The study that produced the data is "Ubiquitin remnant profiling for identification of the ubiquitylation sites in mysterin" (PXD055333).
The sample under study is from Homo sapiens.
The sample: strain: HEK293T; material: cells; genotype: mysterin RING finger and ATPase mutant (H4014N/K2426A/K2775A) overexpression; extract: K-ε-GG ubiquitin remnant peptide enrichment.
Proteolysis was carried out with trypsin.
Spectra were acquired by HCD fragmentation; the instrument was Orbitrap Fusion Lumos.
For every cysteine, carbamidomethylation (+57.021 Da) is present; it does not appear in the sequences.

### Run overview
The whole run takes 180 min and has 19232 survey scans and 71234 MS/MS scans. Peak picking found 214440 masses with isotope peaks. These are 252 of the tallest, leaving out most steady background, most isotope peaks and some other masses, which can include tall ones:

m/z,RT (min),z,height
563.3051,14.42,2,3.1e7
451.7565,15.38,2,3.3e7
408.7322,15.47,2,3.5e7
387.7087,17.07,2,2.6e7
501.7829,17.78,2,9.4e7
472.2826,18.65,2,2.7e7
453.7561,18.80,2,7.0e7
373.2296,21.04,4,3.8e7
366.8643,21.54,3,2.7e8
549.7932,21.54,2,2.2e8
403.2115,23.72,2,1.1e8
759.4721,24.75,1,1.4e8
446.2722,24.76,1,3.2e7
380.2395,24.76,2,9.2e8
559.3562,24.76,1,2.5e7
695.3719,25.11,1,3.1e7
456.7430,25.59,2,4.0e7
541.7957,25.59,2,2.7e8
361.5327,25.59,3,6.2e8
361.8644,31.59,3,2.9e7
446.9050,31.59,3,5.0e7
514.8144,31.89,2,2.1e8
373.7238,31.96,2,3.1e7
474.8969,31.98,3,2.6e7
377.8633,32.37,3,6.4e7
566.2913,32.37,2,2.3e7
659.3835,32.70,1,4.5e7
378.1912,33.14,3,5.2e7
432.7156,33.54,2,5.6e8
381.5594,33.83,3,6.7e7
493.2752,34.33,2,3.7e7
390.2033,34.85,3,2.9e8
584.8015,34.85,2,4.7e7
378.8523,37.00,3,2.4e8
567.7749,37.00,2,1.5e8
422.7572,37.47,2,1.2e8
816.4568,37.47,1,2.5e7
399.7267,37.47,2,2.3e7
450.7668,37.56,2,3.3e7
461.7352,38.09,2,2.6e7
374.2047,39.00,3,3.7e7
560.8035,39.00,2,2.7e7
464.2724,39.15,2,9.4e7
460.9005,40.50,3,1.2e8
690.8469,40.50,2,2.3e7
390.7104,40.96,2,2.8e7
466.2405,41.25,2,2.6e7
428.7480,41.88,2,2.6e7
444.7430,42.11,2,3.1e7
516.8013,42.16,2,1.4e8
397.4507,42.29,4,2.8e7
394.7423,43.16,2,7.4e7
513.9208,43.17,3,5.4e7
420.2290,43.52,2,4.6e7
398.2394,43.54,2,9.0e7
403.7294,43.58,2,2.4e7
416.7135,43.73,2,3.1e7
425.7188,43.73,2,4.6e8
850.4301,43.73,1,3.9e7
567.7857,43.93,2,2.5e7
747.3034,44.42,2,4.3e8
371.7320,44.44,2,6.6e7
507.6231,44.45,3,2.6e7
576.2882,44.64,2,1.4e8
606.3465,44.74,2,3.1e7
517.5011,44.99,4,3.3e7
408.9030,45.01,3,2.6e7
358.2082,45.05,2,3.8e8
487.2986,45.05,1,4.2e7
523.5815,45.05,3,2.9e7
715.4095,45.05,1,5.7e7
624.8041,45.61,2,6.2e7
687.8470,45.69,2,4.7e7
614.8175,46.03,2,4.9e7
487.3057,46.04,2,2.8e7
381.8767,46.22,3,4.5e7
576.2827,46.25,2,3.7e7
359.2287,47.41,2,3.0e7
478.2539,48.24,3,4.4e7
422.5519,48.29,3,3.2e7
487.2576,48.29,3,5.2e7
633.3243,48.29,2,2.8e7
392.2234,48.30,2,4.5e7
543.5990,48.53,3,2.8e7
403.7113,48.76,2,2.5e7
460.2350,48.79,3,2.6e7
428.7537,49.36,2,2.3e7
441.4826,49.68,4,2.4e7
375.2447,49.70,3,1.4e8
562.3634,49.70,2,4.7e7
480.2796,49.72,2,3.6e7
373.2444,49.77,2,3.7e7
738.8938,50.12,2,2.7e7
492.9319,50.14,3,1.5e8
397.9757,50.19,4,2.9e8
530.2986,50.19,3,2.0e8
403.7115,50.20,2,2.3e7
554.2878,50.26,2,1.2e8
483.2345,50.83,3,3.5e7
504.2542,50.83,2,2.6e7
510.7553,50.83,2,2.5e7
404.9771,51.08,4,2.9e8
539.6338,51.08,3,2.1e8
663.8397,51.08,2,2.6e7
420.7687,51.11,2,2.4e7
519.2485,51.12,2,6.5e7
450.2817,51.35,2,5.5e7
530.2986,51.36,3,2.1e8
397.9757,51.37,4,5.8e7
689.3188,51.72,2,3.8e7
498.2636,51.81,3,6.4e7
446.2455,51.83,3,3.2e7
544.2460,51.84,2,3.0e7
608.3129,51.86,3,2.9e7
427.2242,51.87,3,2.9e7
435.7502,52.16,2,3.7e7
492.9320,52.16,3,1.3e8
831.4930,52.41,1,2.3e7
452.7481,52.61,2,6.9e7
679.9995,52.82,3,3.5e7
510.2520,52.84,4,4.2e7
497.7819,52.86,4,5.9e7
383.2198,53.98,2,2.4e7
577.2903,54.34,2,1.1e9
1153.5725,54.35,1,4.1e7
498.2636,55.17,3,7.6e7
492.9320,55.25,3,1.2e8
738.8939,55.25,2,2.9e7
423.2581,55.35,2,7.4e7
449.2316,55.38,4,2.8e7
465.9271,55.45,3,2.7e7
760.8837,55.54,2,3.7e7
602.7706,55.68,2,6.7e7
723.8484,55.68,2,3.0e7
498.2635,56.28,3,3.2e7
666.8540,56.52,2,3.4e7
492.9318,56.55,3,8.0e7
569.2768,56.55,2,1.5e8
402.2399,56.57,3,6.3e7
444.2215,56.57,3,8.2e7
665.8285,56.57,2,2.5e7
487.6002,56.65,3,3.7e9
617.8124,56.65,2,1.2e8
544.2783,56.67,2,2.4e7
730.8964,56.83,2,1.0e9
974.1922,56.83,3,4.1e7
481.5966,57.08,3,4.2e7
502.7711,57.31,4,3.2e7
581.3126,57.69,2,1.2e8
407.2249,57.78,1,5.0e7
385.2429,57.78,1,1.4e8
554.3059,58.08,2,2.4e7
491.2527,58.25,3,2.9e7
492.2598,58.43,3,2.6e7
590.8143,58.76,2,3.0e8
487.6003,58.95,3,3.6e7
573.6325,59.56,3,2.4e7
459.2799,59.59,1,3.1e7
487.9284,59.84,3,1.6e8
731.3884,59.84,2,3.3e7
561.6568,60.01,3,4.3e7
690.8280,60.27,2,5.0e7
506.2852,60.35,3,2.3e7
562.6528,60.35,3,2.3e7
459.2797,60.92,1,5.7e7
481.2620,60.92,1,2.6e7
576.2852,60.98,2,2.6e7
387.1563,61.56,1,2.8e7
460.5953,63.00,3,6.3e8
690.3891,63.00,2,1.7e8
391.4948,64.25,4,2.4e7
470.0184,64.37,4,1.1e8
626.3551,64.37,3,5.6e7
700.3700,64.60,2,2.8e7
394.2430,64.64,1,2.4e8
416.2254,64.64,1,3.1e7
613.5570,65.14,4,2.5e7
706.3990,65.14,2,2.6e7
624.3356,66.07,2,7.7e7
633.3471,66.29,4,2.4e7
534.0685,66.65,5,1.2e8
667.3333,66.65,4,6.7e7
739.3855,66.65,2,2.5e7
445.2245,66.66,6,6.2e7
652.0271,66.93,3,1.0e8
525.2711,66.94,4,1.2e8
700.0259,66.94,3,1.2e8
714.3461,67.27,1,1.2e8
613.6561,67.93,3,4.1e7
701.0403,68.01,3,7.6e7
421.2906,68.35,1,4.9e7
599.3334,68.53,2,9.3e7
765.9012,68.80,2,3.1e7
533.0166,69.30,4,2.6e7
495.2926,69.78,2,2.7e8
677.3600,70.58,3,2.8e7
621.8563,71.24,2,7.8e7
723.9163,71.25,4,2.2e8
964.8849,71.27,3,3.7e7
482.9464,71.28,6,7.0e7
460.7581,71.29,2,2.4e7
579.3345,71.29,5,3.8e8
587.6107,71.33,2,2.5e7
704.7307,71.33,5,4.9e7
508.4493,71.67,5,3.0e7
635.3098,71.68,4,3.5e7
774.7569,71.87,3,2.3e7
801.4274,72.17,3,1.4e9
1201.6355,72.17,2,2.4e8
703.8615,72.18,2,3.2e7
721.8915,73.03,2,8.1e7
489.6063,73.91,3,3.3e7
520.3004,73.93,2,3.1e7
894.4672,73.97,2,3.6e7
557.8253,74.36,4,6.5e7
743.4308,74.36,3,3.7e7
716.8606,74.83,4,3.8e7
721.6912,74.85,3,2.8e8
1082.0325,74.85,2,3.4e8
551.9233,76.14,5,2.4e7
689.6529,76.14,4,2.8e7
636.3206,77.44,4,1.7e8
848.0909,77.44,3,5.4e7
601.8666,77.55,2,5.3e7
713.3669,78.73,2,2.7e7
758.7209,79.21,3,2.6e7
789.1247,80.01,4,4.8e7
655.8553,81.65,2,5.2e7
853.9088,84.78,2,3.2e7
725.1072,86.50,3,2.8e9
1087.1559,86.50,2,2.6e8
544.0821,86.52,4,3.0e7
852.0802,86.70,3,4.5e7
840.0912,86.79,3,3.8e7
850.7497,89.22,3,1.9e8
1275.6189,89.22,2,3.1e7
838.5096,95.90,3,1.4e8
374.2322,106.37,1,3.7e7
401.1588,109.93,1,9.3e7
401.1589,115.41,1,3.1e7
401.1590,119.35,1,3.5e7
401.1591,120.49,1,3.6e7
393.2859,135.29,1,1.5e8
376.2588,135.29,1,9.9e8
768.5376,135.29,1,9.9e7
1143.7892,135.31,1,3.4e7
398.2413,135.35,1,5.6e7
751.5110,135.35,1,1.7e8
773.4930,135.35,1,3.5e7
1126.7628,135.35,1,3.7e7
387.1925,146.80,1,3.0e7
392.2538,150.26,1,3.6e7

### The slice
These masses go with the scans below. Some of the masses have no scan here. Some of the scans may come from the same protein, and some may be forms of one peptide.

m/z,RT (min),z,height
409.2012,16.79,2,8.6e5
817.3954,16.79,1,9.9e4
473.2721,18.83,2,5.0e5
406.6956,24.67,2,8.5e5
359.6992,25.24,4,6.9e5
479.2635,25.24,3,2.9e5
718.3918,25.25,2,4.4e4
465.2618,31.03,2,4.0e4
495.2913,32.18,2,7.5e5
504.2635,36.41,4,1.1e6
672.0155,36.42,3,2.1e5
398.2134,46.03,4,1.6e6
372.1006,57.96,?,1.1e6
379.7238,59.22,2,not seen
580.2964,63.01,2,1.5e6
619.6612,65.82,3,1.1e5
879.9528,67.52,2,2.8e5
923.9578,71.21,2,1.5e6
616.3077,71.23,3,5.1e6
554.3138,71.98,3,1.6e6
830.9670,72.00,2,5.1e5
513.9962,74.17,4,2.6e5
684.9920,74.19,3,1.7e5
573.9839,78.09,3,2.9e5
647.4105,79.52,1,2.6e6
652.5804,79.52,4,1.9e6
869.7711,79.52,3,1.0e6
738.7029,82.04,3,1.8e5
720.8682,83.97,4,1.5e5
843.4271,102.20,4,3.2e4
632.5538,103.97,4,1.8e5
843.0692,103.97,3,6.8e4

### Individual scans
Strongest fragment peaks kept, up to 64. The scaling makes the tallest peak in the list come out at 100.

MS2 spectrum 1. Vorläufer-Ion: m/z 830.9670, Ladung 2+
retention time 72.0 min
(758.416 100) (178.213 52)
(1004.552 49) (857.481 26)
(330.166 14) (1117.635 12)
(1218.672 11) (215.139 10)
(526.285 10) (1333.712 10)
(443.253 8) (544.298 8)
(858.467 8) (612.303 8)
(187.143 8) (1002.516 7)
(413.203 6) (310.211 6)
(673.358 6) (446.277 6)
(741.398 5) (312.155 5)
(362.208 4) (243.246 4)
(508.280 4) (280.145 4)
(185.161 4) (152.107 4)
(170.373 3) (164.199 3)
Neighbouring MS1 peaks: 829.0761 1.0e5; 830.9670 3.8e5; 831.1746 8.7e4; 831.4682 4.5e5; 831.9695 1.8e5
Proposed sequence: LTLDTIFVPNTGK(+114.04)K 99%
Protein: Non-selective voltage-gated ion channel VDAC3 (VDAC3, Q9Y277)
Interpreted peaks:
  758.42 y_6
  1004.55 y_8
  857.48 y_7
  330.17 int(TLD)
  1117.64 y_9
  215.14 b_2
  526.29 b_5-H2O
  1333.71 y_11
  443.25 b_4
  544.30 b_5
  187.14 a_2
  310.21 b_3-H2O
  446.28 y_3
  312.16 int(TLD-H2O)
  362.21 int(TIF)

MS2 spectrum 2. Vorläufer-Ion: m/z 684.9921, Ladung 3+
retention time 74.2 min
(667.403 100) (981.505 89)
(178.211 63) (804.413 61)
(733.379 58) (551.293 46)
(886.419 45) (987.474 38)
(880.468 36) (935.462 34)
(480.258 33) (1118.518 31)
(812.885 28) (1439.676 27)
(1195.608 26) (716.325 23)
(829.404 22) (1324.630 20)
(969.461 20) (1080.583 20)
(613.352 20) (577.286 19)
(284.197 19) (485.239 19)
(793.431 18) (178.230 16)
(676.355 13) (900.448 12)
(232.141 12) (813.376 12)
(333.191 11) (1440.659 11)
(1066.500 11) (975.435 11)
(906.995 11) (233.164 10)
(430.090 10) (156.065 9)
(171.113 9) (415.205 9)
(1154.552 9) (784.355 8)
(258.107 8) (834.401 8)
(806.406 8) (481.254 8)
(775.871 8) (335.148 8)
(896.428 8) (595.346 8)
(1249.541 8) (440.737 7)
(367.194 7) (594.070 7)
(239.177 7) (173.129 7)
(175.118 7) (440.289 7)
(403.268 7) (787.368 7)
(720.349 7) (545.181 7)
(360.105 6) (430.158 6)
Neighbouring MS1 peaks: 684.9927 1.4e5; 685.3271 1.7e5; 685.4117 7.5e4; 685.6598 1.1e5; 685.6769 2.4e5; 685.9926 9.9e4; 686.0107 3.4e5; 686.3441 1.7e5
Proposed sequence: DSRDELLASMMAGVK(+114.04)CR 99%
Protein: Telomere length regulation protein TEL2 homolog (TELO2, Q9Y4R8)
Interpreted peaks:
  804.41 y_6
  733.38 y_5
  987.47 b_9
  935.46 y_7
  1118.52 b_10
  716.33 b_6
  829.40 b_7
  969.46 y_16 2+
  577.29 y_3
  485.24 b_9-H2O 2+
  676.36 y_4
  900.45 b_8
  1066.50 y_8
  415.21 b_7 2+
  335.15 y_2
  1249.54 b_11
  367.19 y_5 2+
  175.12 y_1

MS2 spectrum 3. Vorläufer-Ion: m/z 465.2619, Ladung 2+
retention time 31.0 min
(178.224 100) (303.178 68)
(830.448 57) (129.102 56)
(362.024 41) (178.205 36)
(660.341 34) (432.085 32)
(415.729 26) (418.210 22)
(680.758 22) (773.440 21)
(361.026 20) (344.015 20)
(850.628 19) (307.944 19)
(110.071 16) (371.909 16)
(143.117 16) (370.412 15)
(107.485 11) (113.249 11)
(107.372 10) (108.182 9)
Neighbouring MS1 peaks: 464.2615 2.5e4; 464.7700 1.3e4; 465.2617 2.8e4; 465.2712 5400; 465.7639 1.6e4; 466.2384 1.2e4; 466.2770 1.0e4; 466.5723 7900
Proposed sequence: VGLK(+114.04)DQR 99%
Protein: Chromosome transmission fidelity protein 18 homolog (CHTF18, Q8WVB6)
Interpreted peaks:
  303.18 y_2
  830.45 y_6
  129.10 a_2
  660.34 y_4
  415.73 y_6 2+
  418.21 y_3
  773.44 y_5

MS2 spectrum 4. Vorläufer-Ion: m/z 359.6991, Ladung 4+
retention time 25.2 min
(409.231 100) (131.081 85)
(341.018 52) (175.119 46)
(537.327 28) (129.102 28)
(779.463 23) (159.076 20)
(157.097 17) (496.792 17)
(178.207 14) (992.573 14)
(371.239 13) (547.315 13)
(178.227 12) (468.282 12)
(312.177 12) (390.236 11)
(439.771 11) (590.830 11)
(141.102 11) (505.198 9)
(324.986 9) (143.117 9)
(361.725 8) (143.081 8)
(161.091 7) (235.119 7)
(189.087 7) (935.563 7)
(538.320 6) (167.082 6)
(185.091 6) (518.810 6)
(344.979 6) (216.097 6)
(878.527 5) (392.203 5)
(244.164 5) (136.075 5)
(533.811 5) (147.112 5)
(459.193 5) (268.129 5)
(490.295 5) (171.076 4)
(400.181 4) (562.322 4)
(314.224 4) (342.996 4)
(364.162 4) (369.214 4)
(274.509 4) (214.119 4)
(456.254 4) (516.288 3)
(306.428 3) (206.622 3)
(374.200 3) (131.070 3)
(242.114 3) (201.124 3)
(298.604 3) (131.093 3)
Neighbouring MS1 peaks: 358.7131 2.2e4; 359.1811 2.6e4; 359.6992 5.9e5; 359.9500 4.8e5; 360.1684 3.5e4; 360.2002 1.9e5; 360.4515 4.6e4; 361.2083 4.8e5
Proposed sequence: SAPSTGGVK(+114.04)KPHR 98%
Protein: Histone H3.3 (H3-3A, P84243)
Interpreted peaks:
  409.23 y_3
  131.08 a_2
  175.12 y_1
  537.33 y_4
  129.10 int(GV-CO)
  779.46 y_5
  159.08 b_2
  157.10 int(GV)
  496.79 y_8 2+
  992.57 y_8
  371.24 int(K(+114.04)K)
  547.32 y_9 2+
  468.28 y_7 2+
  312.18 y_2
  390.24 y_5 2+
  439.77 y_6 2+
  590.83 y_10 2+
  161.09 int(ST-CO)
  235.12 int(PH)
  189.09 int(ST)
  935.56 y_7
  167.08 int(PS-H2O)
  185.09 int(PS)
  216.10 int(TGG)
  878.53 y_6
  392.20 y_3-NH3
  171.08 int(ST-H2O)
  400.18 int(PSTGG)
  214.12 int(GGV)
  456.25 int(GGVK(+114.04))

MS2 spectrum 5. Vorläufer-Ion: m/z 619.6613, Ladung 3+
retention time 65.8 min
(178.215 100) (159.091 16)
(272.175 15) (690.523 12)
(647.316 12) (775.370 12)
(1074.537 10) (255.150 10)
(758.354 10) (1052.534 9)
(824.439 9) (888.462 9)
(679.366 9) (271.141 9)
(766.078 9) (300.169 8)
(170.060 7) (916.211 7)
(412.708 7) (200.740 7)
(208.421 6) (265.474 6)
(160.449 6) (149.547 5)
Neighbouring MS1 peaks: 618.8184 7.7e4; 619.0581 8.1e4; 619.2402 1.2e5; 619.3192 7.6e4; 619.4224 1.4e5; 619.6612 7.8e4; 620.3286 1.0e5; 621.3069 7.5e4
Proposed sequence: WLLK(+114.04)QGELQQMSGPK 90%
Protein: Ephexin-1 (NGEF, Q8N5V2)
Interpreted peaks:
  159.09 imm W
  272.18 a_2
  647.32 y_6
  775.37 y_7
  1074.54 y_10
  758.35 y_7-NH3
  888.46 y_8
  300.17 b_2

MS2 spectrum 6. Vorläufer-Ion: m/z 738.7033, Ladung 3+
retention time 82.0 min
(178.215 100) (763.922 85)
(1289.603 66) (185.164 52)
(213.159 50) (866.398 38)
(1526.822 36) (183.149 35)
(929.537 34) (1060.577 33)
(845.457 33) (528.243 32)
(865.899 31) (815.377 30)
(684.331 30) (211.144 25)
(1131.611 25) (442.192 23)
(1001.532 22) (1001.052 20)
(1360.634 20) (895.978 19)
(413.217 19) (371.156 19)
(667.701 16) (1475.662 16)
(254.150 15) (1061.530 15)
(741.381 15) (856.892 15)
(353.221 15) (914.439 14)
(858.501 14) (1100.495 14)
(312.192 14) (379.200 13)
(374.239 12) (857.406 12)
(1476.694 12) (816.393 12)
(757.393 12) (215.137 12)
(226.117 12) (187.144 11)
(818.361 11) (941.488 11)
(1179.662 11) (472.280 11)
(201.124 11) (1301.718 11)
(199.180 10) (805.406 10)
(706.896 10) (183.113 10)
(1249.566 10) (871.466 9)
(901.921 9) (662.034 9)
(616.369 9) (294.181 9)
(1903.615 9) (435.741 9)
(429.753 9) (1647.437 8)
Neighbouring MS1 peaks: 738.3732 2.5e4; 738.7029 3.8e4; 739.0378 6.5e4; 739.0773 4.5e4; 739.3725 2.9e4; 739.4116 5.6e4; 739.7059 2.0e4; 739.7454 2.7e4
Proposed sequence: none found

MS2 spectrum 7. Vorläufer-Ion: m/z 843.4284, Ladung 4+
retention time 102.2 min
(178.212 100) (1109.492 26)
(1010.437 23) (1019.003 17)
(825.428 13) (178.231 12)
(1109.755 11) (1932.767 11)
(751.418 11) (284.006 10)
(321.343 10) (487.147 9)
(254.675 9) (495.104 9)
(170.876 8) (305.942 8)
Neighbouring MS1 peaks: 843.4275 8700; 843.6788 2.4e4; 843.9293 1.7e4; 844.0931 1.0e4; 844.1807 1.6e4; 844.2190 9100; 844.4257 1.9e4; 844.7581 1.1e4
Proposed sequence: LLK(+114.04)DVFRPGDVFFNTGDLLVCDDQGFLR 60%; other 40%
Protein: Long-chain fatty acid transport protein 3 (SLC27A3, Q5K4L6), if the peptide is right
Interpreted peaks:
  1109.49 y_9
  1010.44 y_8
  751.42 b_12 2+

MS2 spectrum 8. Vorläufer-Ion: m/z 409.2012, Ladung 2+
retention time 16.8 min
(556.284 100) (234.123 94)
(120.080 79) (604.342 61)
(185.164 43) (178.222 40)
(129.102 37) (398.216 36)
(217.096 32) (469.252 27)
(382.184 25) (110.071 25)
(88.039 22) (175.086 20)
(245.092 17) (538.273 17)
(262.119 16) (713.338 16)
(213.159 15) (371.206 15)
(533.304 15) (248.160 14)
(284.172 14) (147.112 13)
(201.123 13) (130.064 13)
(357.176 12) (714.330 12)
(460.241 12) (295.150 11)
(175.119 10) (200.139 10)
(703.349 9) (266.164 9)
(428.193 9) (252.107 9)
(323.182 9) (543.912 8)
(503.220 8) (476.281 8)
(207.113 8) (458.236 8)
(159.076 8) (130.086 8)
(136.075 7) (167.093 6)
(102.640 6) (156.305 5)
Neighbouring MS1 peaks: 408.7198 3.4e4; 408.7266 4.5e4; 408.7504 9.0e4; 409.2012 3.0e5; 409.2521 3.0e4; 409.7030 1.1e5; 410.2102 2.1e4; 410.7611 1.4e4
Proposed sequence: NFSAGGHK 99%
Protein: Non-selective voltage-gated ion channel VDAC3 (VDAC3, Q9Y277)
Interpreted peaks:
  556.28 y_6
  234.12 a_2
  120.08 imm F
  129.10 y_1-H2O
  398.22 y_4
  469.25 y_5
  110.07 imm H
  245.09 b_2-NH3
  538.27 y_6-H2O
  262.12 b_2
  284.17 y_2
  147.11 y_1
  703.35 y_7
  266.16 y_2-H2O
  252.11 int(GGH)
  323.18 y_3-H2O
  159.08 int(SA)
  130.09 y_1-NH3

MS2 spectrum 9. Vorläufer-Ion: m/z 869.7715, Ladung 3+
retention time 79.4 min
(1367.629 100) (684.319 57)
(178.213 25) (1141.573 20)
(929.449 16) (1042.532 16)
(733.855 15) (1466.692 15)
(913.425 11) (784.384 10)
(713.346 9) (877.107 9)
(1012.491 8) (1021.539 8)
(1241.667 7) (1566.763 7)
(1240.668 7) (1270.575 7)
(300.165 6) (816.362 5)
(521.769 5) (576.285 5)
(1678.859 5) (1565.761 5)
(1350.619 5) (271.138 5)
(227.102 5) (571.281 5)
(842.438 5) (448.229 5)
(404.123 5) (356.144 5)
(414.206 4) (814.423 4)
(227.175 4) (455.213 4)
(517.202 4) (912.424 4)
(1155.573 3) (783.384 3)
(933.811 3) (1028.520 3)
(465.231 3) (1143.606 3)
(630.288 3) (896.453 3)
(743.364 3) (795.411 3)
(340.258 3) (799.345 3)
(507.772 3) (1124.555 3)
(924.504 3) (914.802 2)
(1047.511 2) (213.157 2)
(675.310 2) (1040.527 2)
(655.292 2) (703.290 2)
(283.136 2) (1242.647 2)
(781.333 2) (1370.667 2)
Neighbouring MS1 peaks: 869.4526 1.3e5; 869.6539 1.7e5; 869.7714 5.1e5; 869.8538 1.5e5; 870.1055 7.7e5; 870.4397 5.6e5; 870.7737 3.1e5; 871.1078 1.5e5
Proposed sequence: GK(+114.04)NCELLLVVPEEVEAHQSWR 99%
Protein: Josephin-1 (JOSD1, Q15040)
Interpreted peaks:
  1367.63 y_11
  684.32 y_11 2+
  929.45 b_7
  1042.53 b_8
  733.86 y_12 2+
  1466.69 y_12
  913.43 y_7
  784.38 y_6
  713.35 y_5
  1012.49 y_8
  1241.67 b_10 iso1
  1566.76 y_13 iso1
  1240.67 b_10
  1270.58 y_10
  300.17 b_2
  816.36 b_6
  521.77 b_8 2+
  576.29 y_4
  1678.86 y_14
  1565.76 y_13
  1350.62 y_11-NH3
  227.10 int(PE)
  448.23 y_3
  404.12 int(NCE)
  356.14 int(PEE)
  414.21 b_3
  227.18 int(LL)
  455.21 int(VPEE)
  517.20 int(NCEL)
  912.42 b_7-NH3
  783.38 y_13 2+
  465.23 b_7 2+
  340.26 int(LLL)
  799.35 b_6-NH3
  213.16 int(LV)
  675.31 y_11-H2O 2+
  655.29 int(PEEVEA)
  703.29 b_5
  283.14 b_2-NH3

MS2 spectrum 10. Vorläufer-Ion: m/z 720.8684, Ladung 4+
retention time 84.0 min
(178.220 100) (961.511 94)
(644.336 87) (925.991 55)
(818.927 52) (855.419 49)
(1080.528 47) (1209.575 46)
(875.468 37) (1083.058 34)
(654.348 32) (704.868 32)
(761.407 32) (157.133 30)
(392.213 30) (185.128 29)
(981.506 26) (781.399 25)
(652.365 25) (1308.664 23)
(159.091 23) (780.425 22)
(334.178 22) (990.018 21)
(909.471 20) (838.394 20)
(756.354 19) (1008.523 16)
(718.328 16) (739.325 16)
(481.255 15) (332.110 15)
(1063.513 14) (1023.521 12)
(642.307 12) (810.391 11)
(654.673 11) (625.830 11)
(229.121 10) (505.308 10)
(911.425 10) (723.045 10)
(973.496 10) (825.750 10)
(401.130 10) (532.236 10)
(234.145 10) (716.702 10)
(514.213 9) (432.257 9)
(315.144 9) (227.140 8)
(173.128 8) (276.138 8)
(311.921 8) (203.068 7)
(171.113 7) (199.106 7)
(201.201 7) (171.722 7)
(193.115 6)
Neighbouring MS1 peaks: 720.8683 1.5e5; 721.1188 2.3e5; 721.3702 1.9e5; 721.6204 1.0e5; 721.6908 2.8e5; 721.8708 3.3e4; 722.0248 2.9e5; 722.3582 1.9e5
Proposed sequence: LASDESLWQTLDLTGK(+114.04)NLHPDVTGR 99%
Protein: S-phase kinase-associated protein 2 (SKP2, Q13309)
Interpreted peaks:
  644.34 y_6
  925.99 y_16 2+
  818.93 y_14 2+
  875.47 y_15 2+
  1083.06 y_18 2+
  654.35 y_11 2+
  704.87 y_12 2+
  761.41 y_13 2+
  157.13 a_2
  185.13 b_2
  981.51 y_17-NH3 2+
  781.40 y_7
  159.09 imm W
  990.02 y_17 2+
  1008.52 y_9
  332.11 int(SDE)
  625.83 y_10 2+
  432.26 y_4
Another precursor seems to contribute: LGEDNINVVEGNEQFISASK, charge 3, m/z 721.69; its peaks: b_2 171.11, y_2 234.15, y_4 392.21, b_6 642.31, y_6 652.37, b_7 756.35, y_7 780.43, b_8 855.42, y_8 909.47, y_10 1080.53, y_11 1209.58

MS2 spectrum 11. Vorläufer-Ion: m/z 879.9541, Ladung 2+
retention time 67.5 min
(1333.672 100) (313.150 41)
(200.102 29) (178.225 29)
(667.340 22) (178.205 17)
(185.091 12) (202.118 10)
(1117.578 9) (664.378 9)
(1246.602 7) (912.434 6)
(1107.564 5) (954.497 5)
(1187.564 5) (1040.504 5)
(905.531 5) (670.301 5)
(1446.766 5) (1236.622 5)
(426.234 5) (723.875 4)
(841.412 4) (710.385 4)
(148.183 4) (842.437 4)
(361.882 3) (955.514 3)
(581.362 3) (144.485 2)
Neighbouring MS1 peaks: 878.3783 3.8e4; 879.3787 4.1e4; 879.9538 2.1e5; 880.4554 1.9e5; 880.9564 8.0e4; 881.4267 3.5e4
Proposed sequence: (+42.01)-AAQIPESDQIK(+114.04)QFK 90%; (+42.01)-AAQIPESDQIKQFK(+114.04) 10%
These differ only in where the modification sits.
Protein: Mitochondrial import inner membrane translocase subunit Tim9 (TIMM9, Q9Y5J7)
Interpreted peaks (best match):
  1333.67 y_10
  313.15 b_3
  200.10 int(AQ)
  667.34 y_10 2+
  185.09 b_2
  664.38 y_4
  1107.56 y_8
  905.53 y_6
  670.30 int(PESDQI)
  1446.77 y_11
  1236.62 y_9
  426.23 b_4
  723.88 y_11 2+

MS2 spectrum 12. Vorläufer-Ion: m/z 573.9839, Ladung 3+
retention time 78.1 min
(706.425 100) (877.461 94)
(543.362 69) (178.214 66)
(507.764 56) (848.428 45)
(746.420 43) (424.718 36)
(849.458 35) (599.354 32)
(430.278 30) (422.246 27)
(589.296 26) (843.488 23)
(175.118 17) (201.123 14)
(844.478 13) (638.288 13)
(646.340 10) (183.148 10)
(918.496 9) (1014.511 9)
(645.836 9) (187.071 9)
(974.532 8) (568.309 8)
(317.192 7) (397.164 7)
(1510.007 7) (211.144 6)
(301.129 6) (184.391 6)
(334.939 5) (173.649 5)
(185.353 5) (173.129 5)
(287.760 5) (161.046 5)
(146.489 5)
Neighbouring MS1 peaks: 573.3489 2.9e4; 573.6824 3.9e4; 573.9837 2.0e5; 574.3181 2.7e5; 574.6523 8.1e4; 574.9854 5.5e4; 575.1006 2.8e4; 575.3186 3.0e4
Proposed sequence: RLTVEFMHYIIAAR 99%
Protein: Pescadillo homolog (PES1, O00541)
Interpreted peaks:
  706.43 y_6
  877.46 b_7
  543.36 y_5
  507.76 b_8 2+
  746.42 b_6
  599.35 b_5
  430.28 y_4
  422.25 y_7 2+
  589.30 b_9 2+
  843.49 y_7
  175.12 y_1
  201.12 int(TV)
  646.34 b_10 2+ iso1
  1014.51 b_8
  645.84 b_10 2+
  974.53 y_8
  568.31 prec-NH3 3+
  317.19 y_3
  301.13 int(HY)
  173.13 int(TV-CO)

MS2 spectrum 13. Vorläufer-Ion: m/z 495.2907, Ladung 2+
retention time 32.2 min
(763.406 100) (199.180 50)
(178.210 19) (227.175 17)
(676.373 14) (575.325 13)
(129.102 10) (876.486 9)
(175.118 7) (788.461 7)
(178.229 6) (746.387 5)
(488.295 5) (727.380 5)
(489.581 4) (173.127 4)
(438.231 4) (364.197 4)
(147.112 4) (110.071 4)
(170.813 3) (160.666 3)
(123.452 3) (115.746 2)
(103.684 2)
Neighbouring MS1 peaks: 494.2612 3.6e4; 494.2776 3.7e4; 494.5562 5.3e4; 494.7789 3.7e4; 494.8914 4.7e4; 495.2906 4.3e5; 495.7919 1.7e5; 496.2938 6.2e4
Proposed sequence: LLSTSAK(+114.04)R 99%
Protein: Ubiquitin-conjugating enzyme E2 E1 (UBE2E1, P51965)
Interpreted peaks:
  763.41 y_6
  199.18 a_2
  227.18 b_2
  676.37 y_5
  575.33 y_4
  876.49 y_7
  175.12 y_1
  488.30 y_3

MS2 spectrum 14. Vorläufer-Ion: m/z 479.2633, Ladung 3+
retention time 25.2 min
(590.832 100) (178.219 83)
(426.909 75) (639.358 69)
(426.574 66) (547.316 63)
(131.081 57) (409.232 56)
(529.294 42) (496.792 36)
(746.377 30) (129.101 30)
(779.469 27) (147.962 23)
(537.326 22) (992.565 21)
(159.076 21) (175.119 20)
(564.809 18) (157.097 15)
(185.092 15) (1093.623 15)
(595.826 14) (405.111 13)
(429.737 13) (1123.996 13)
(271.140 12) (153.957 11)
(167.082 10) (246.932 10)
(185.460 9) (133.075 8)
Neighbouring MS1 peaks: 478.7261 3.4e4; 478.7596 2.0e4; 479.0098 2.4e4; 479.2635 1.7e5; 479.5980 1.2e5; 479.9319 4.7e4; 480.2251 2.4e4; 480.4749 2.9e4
The same neutral mass as scan 4, at another charge and at about the same time. The peaks in common include scan 4's b_2, y_1, y_3, y_4, y_5, y_8 2+, y_9 2+ and y_10 2+.
Proposed sequence: SAPSTGGVK(+114.04)KPHR 98%
Protein: Histone H3.3 (H3-3A, P84243)
Interpreted peaks:
  590.83 y_10 2+
  426.91 y_11 3+ iso1
  639.36 y_11 2+
  426.57 y_11 3+
  547.32 y_9 2+
  131.08 a_2
  409.23 y_3
  496.79 y_8 2+
  129.10 int(GV-CO)
  779.47 y_5
  537.33 y_4
  159.08 b_2
  175.12 y_1
  157.10 int(GV)
  185.09 int(PS)
  1093.62 y_9
  167.08 int(PS-H2O)

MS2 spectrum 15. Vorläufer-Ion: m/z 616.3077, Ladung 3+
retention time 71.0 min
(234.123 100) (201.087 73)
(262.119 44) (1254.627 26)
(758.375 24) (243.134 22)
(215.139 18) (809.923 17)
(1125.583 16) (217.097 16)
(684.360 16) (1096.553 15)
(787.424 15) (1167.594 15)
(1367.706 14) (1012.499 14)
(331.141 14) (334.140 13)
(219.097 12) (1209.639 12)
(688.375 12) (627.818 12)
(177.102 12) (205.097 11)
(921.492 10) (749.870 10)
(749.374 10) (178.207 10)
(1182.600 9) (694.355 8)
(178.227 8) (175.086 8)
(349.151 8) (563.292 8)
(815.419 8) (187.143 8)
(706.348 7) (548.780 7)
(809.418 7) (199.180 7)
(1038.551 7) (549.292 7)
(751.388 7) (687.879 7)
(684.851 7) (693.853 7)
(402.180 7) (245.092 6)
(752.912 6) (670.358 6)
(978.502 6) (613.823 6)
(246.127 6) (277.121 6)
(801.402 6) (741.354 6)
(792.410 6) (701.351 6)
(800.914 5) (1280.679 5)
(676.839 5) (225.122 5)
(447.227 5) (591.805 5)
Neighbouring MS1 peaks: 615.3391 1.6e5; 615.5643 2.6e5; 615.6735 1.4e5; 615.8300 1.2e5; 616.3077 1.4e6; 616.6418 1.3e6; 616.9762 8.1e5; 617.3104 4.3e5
Proposed sequence: NFSAGGHK(+114.04)VGLGFELEA 85%; other 15%
Protein: Non-selective voltage-gated ion channel VDAC3 (VDAC3, Q9Y277)
Interpreted peaks:
  234.12 a_2
  201.09 y_2-H2O
  262.12 b_2
  758.38 b_14 2+
  243.13 int(EL)
  215.14 int(EL-CO)
  1012.50 b_9
  331.14 b_3-H2O
  334.14 int(GFE)
  219.10 y_2
  177.10 int(GF-CO)
  205.10 int(GF)
  749.87 b_14-H2O 2+ iso1
  749.37 b_14-H2O 2+
  1182.60 b_11
  694.36 b_13 2+ iso1
  349.15 b_3
  684.85 b_13-H2O 2+
  693.85 b_13 2+
  402.18 b_4-H2O
  245.09 b_2-NH3
  277.12 int(FE)
  225.12 int(EL-H2O)
  447.23 int(LGFE)
  591.81 b_11 2+

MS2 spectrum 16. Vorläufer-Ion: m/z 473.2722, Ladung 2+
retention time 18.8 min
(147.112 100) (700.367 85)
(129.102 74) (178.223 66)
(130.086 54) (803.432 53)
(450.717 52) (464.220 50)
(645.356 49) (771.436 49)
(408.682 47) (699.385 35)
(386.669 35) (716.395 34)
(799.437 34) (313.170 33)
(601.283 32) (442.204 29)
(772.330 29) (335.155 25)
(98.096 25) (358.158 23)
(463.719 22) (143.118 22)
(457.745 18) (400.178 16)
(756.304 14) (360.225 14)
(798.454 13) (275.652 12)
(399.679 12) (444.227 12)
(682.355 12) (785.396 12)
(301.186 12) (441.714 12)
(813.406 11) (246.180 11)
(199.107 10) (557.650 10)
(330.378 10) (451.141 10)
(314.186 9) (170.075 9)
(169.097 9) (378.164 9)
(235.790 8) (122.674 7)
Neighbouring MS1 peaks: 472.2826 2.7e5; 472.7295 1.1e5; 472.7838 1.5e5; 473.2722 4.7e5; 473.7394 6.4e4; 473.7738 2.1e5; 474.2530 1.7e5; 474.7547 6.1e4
Proposed sequence: K(+14.02)SAPSTGGVK 90%
Protein: Histone H3.3 (H3-3A, P84243)
Interpreted peaks:
  147.11 y_1
  700.37 b_8
  129.10 y_1-H2O
  130.09 y_1-NH3
  803.43 y_9
  645.36 y_7
  771.44 a_9
  716.40 y_8
  799.44 b_9
  313.17 b_7-H2O 2+
  360.23 y_4
  682.36 b_8-H2O
  301.19 b_3
  246.18 y_2

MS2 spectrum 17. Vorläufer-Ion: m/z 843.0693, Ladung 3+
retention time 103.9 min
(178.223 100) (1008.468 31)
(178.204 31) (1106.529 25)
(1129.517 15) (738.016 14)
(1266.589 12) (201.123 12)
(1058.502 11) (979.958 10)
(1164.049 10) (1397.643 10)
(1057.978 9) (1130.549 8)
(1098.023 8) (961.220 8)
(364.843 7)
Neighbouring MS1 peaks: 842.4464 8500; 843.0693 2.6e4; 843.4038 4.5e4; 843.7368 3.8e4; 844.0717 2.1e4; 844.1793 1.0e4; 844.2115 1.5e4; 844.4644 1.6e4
Proposed sequence: VTDPVGDIVSFMHSFEEK(+114.04)YGR 90%
Protein: FAS-associated factor 2 (FAF2, Q96CS3)
Interpreted peaks:
  1008.47 y_16 2+
  1106.53 y_18 2+
  1129.52 y_8
  738.02 y_18 3+
  1266.59 y_9
  201.12 b_2
  1058.50 b_18-NH3 2+
  979.96 y_15 2+
  1164.05 y_19 2+
  1397.64 y_10
  1098.02 y_18-NH3 2+

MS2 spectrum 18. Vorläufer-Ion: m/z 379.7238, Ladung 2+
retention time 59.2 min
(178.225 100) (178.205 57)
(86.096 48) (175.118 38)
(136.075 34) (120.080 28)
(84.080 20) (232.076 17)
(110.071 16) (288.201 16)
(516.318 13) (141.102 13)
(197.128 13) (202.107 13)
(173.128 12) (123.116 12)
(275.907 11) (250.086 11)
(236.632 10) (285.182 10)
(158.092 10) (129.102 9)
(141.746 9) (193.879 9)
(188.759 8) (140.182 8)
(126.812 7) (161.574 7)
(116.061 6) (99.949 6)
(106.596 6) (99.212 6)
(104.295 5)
Proposed sequence: no peptide assigned

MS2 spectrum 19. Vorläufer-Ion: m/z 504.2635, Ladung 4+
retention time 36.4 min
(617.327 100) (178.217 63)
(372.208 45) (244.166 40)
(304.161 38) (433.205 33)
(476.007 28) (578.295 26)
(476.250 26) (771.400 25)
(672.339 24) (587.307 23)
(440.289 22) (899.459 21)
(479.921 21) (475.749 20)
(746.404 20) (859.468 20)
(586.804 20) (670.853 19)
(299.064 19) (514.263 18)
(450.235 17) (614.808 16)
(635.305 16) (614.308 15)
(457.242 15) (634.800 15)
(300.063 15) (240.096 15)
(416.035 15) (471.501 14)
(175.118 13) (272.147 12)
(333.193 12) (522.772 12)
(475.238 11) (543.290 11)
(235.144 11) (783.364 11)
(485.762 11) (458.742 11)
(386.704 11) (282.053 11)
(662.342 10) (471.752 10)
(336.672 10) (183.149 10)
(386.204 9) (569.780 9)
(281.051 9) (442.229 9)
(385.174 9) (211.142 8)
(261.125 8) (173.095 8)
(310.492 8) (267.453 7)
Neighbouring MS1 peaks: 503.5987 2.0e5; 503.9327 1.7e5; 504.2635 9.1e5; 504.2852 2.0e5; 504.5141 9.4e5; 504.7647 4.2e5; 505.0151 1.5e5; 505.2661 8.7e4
Proposed sequence: RKEEEVQQQK(+114.04)LAEER 99%
Protein: FAS-associated factor 2 (FAF2, Q96CS3)
Interpreted peaks:
  617.33 y_5
  304.16 y_2
  433.21 y_3
  578.30 b_9 2+
  771.40 b_6
  672.34 b_5
  899.46 b_7
  859.47 y_6
  514.26 b_8 2+
  450.24 b_7 2+
  175.12 y_1
  272.15 b_4 2+
  543.29 b_4
  336.67 b_5 2+
  386.20 b_6 2+
  569.78 b_9-NH3 2+

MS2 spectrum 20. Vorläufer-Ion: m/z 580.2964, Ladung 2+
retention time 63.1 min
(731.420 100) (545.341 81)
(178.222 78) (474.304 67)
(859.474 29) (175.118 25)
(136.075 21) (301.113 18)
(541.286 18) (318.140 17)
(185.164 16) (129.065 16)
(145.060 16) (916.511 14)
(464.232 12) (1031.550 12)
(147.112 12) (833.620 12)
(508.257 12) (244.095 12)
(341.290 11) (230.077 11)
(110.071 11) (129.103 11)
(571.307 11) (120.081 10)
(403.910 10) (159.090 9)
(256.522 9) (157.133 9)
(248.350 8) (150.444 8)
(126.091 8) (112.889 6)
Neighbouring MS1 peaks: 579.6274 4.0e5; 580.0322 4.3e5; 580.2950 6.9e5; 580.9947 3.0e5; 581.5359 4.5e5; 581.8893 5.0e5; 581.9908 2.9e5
Proposed sequence: not identified

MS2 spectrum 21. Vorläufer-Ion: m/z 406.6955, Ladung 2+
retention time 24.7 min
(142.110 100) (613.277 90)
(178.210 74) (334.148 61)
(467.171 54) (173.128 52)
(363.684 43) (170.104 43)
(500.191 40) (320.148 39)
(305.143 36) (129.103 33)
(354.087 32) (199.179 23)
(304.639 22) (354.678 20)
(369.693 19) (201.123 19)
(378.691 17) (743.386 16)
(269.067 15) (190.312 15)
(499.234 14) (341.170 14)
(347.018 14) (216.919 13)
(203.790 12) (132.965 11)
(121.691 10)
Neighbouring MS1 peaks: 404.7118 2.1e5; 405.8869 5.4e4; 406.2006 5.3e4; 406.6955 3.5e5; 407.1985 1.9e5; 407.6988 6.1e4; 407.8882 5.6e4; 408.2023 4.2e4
Proposed sequence: no confident match

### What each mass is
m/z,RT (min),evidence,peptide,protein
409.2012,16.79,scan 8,NFSAGGHK,VDAC3
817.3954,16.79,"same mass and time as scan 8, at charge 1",NFSAGGHK,VDAC3
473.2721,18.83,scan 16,K(+14.02)SAPSTGGVK,H3-3A
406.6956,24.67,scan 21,unknown,-
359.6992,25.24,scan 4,SAPSTGGVK(+114.04)KPHR,H3-3A
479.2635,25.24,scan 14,SAPSTGGVK(+114.04)KPHR,H3-3A
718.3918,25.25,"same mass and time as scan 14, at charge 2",SAPSTGGVK(+114.04)KPHR,H3-3A
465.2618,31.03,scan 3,VGLK(+114.04)DQR,CHTF18
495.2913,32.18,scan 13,LLSTSAK(+114.04)R,UBE2E1
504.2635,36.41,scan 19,RKEEEVQQQK(+114.04)LAEER,FAF2
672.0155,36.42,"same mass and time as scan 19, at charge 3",RKEEEVQQQK(+114.04)LAEER,FAF2
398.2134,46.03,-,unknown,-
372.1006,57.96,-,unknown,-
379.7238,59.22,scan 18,unknown,-
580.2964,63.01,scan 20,unknown,-
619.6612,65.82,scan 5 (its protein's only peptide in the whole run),WLLK(+114.04)QGELQQMSGPK,NGEF (rests on one peptide)
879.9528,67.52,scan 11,(+42.01)-AAQIPESDQIK(+114.04)QFK (site uncertain),TIMM9
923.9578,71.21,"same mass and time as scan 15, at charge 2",NFSAGGHK(+114.04)VGLGFELEA,VDAC3
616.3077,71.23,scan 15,NFSAGGHK(+114.04)VGLGFELEA,VDAC3
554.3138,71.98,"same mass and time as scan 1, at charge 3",LTLDTIFVPNTGK(+114.04)K,VDAC3
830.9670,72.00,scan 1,LTLDTIFVPNTGK(+114.04)K,VDAC3
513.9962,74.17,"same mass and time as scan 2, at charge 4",DSRDELLASMMAGVK(+114.04)CR,TELO2
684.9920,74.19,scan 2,DSRDELLASMMAGVK(+114.04)CR,TELO2
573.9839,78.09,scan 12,RLTVEFMHYIIAAR,PES1
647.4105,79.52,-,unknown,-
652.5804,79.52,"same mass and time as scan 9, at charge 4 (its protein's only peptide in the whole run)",GK(+114.04)NCELLLVVPEEVEAHQSWR,JOSD1 (rests on one peptide)
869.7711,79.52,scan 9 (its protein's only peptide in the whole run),GK(+114.04)NCELLLVVPEEVEAHQSWR,JOSD1 (rests on one peptide)
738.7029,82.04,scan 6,unknown,-
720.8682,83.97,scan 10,LASDESLWQTLDLTGK(+114.04)NLHPDVTGR,SKP2
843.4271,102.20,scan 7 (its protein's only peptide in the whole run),LLK(+114.04)DVFRPGDVFFNTGDLLVCDDQGFLR (uncertain),"SLC27A3, if the peptide is right (rests on one peptide)"
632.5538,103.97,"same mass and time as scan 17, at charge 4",VTDPVGDIVSFMHSFEEK(+114.04)YGR,FAF2
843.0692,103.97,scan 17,VTDPVGDIVSFMHSFEEK(+114.04)YGR,FAF2

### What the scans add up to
- Scans 1, 8 and 15: 3 peptides of Non-selective voltage-gated ion channel VDAC3 (VDAC3, Q9Y277). These scans cover residues 97-110 and 267-283 of its 283 residues.
- Scans 4, 14 and 16: 2 peptides of Histone H3.3 (H3-3A, P84243). These scans cover residues 28-41 of its 136 residues.
- Scans 17 and 19: 2 peptides of FAS-associated factor 2 (FAF2, Q96CS3). These scans cover residues 129-149 and 320-334 of its 445 residues.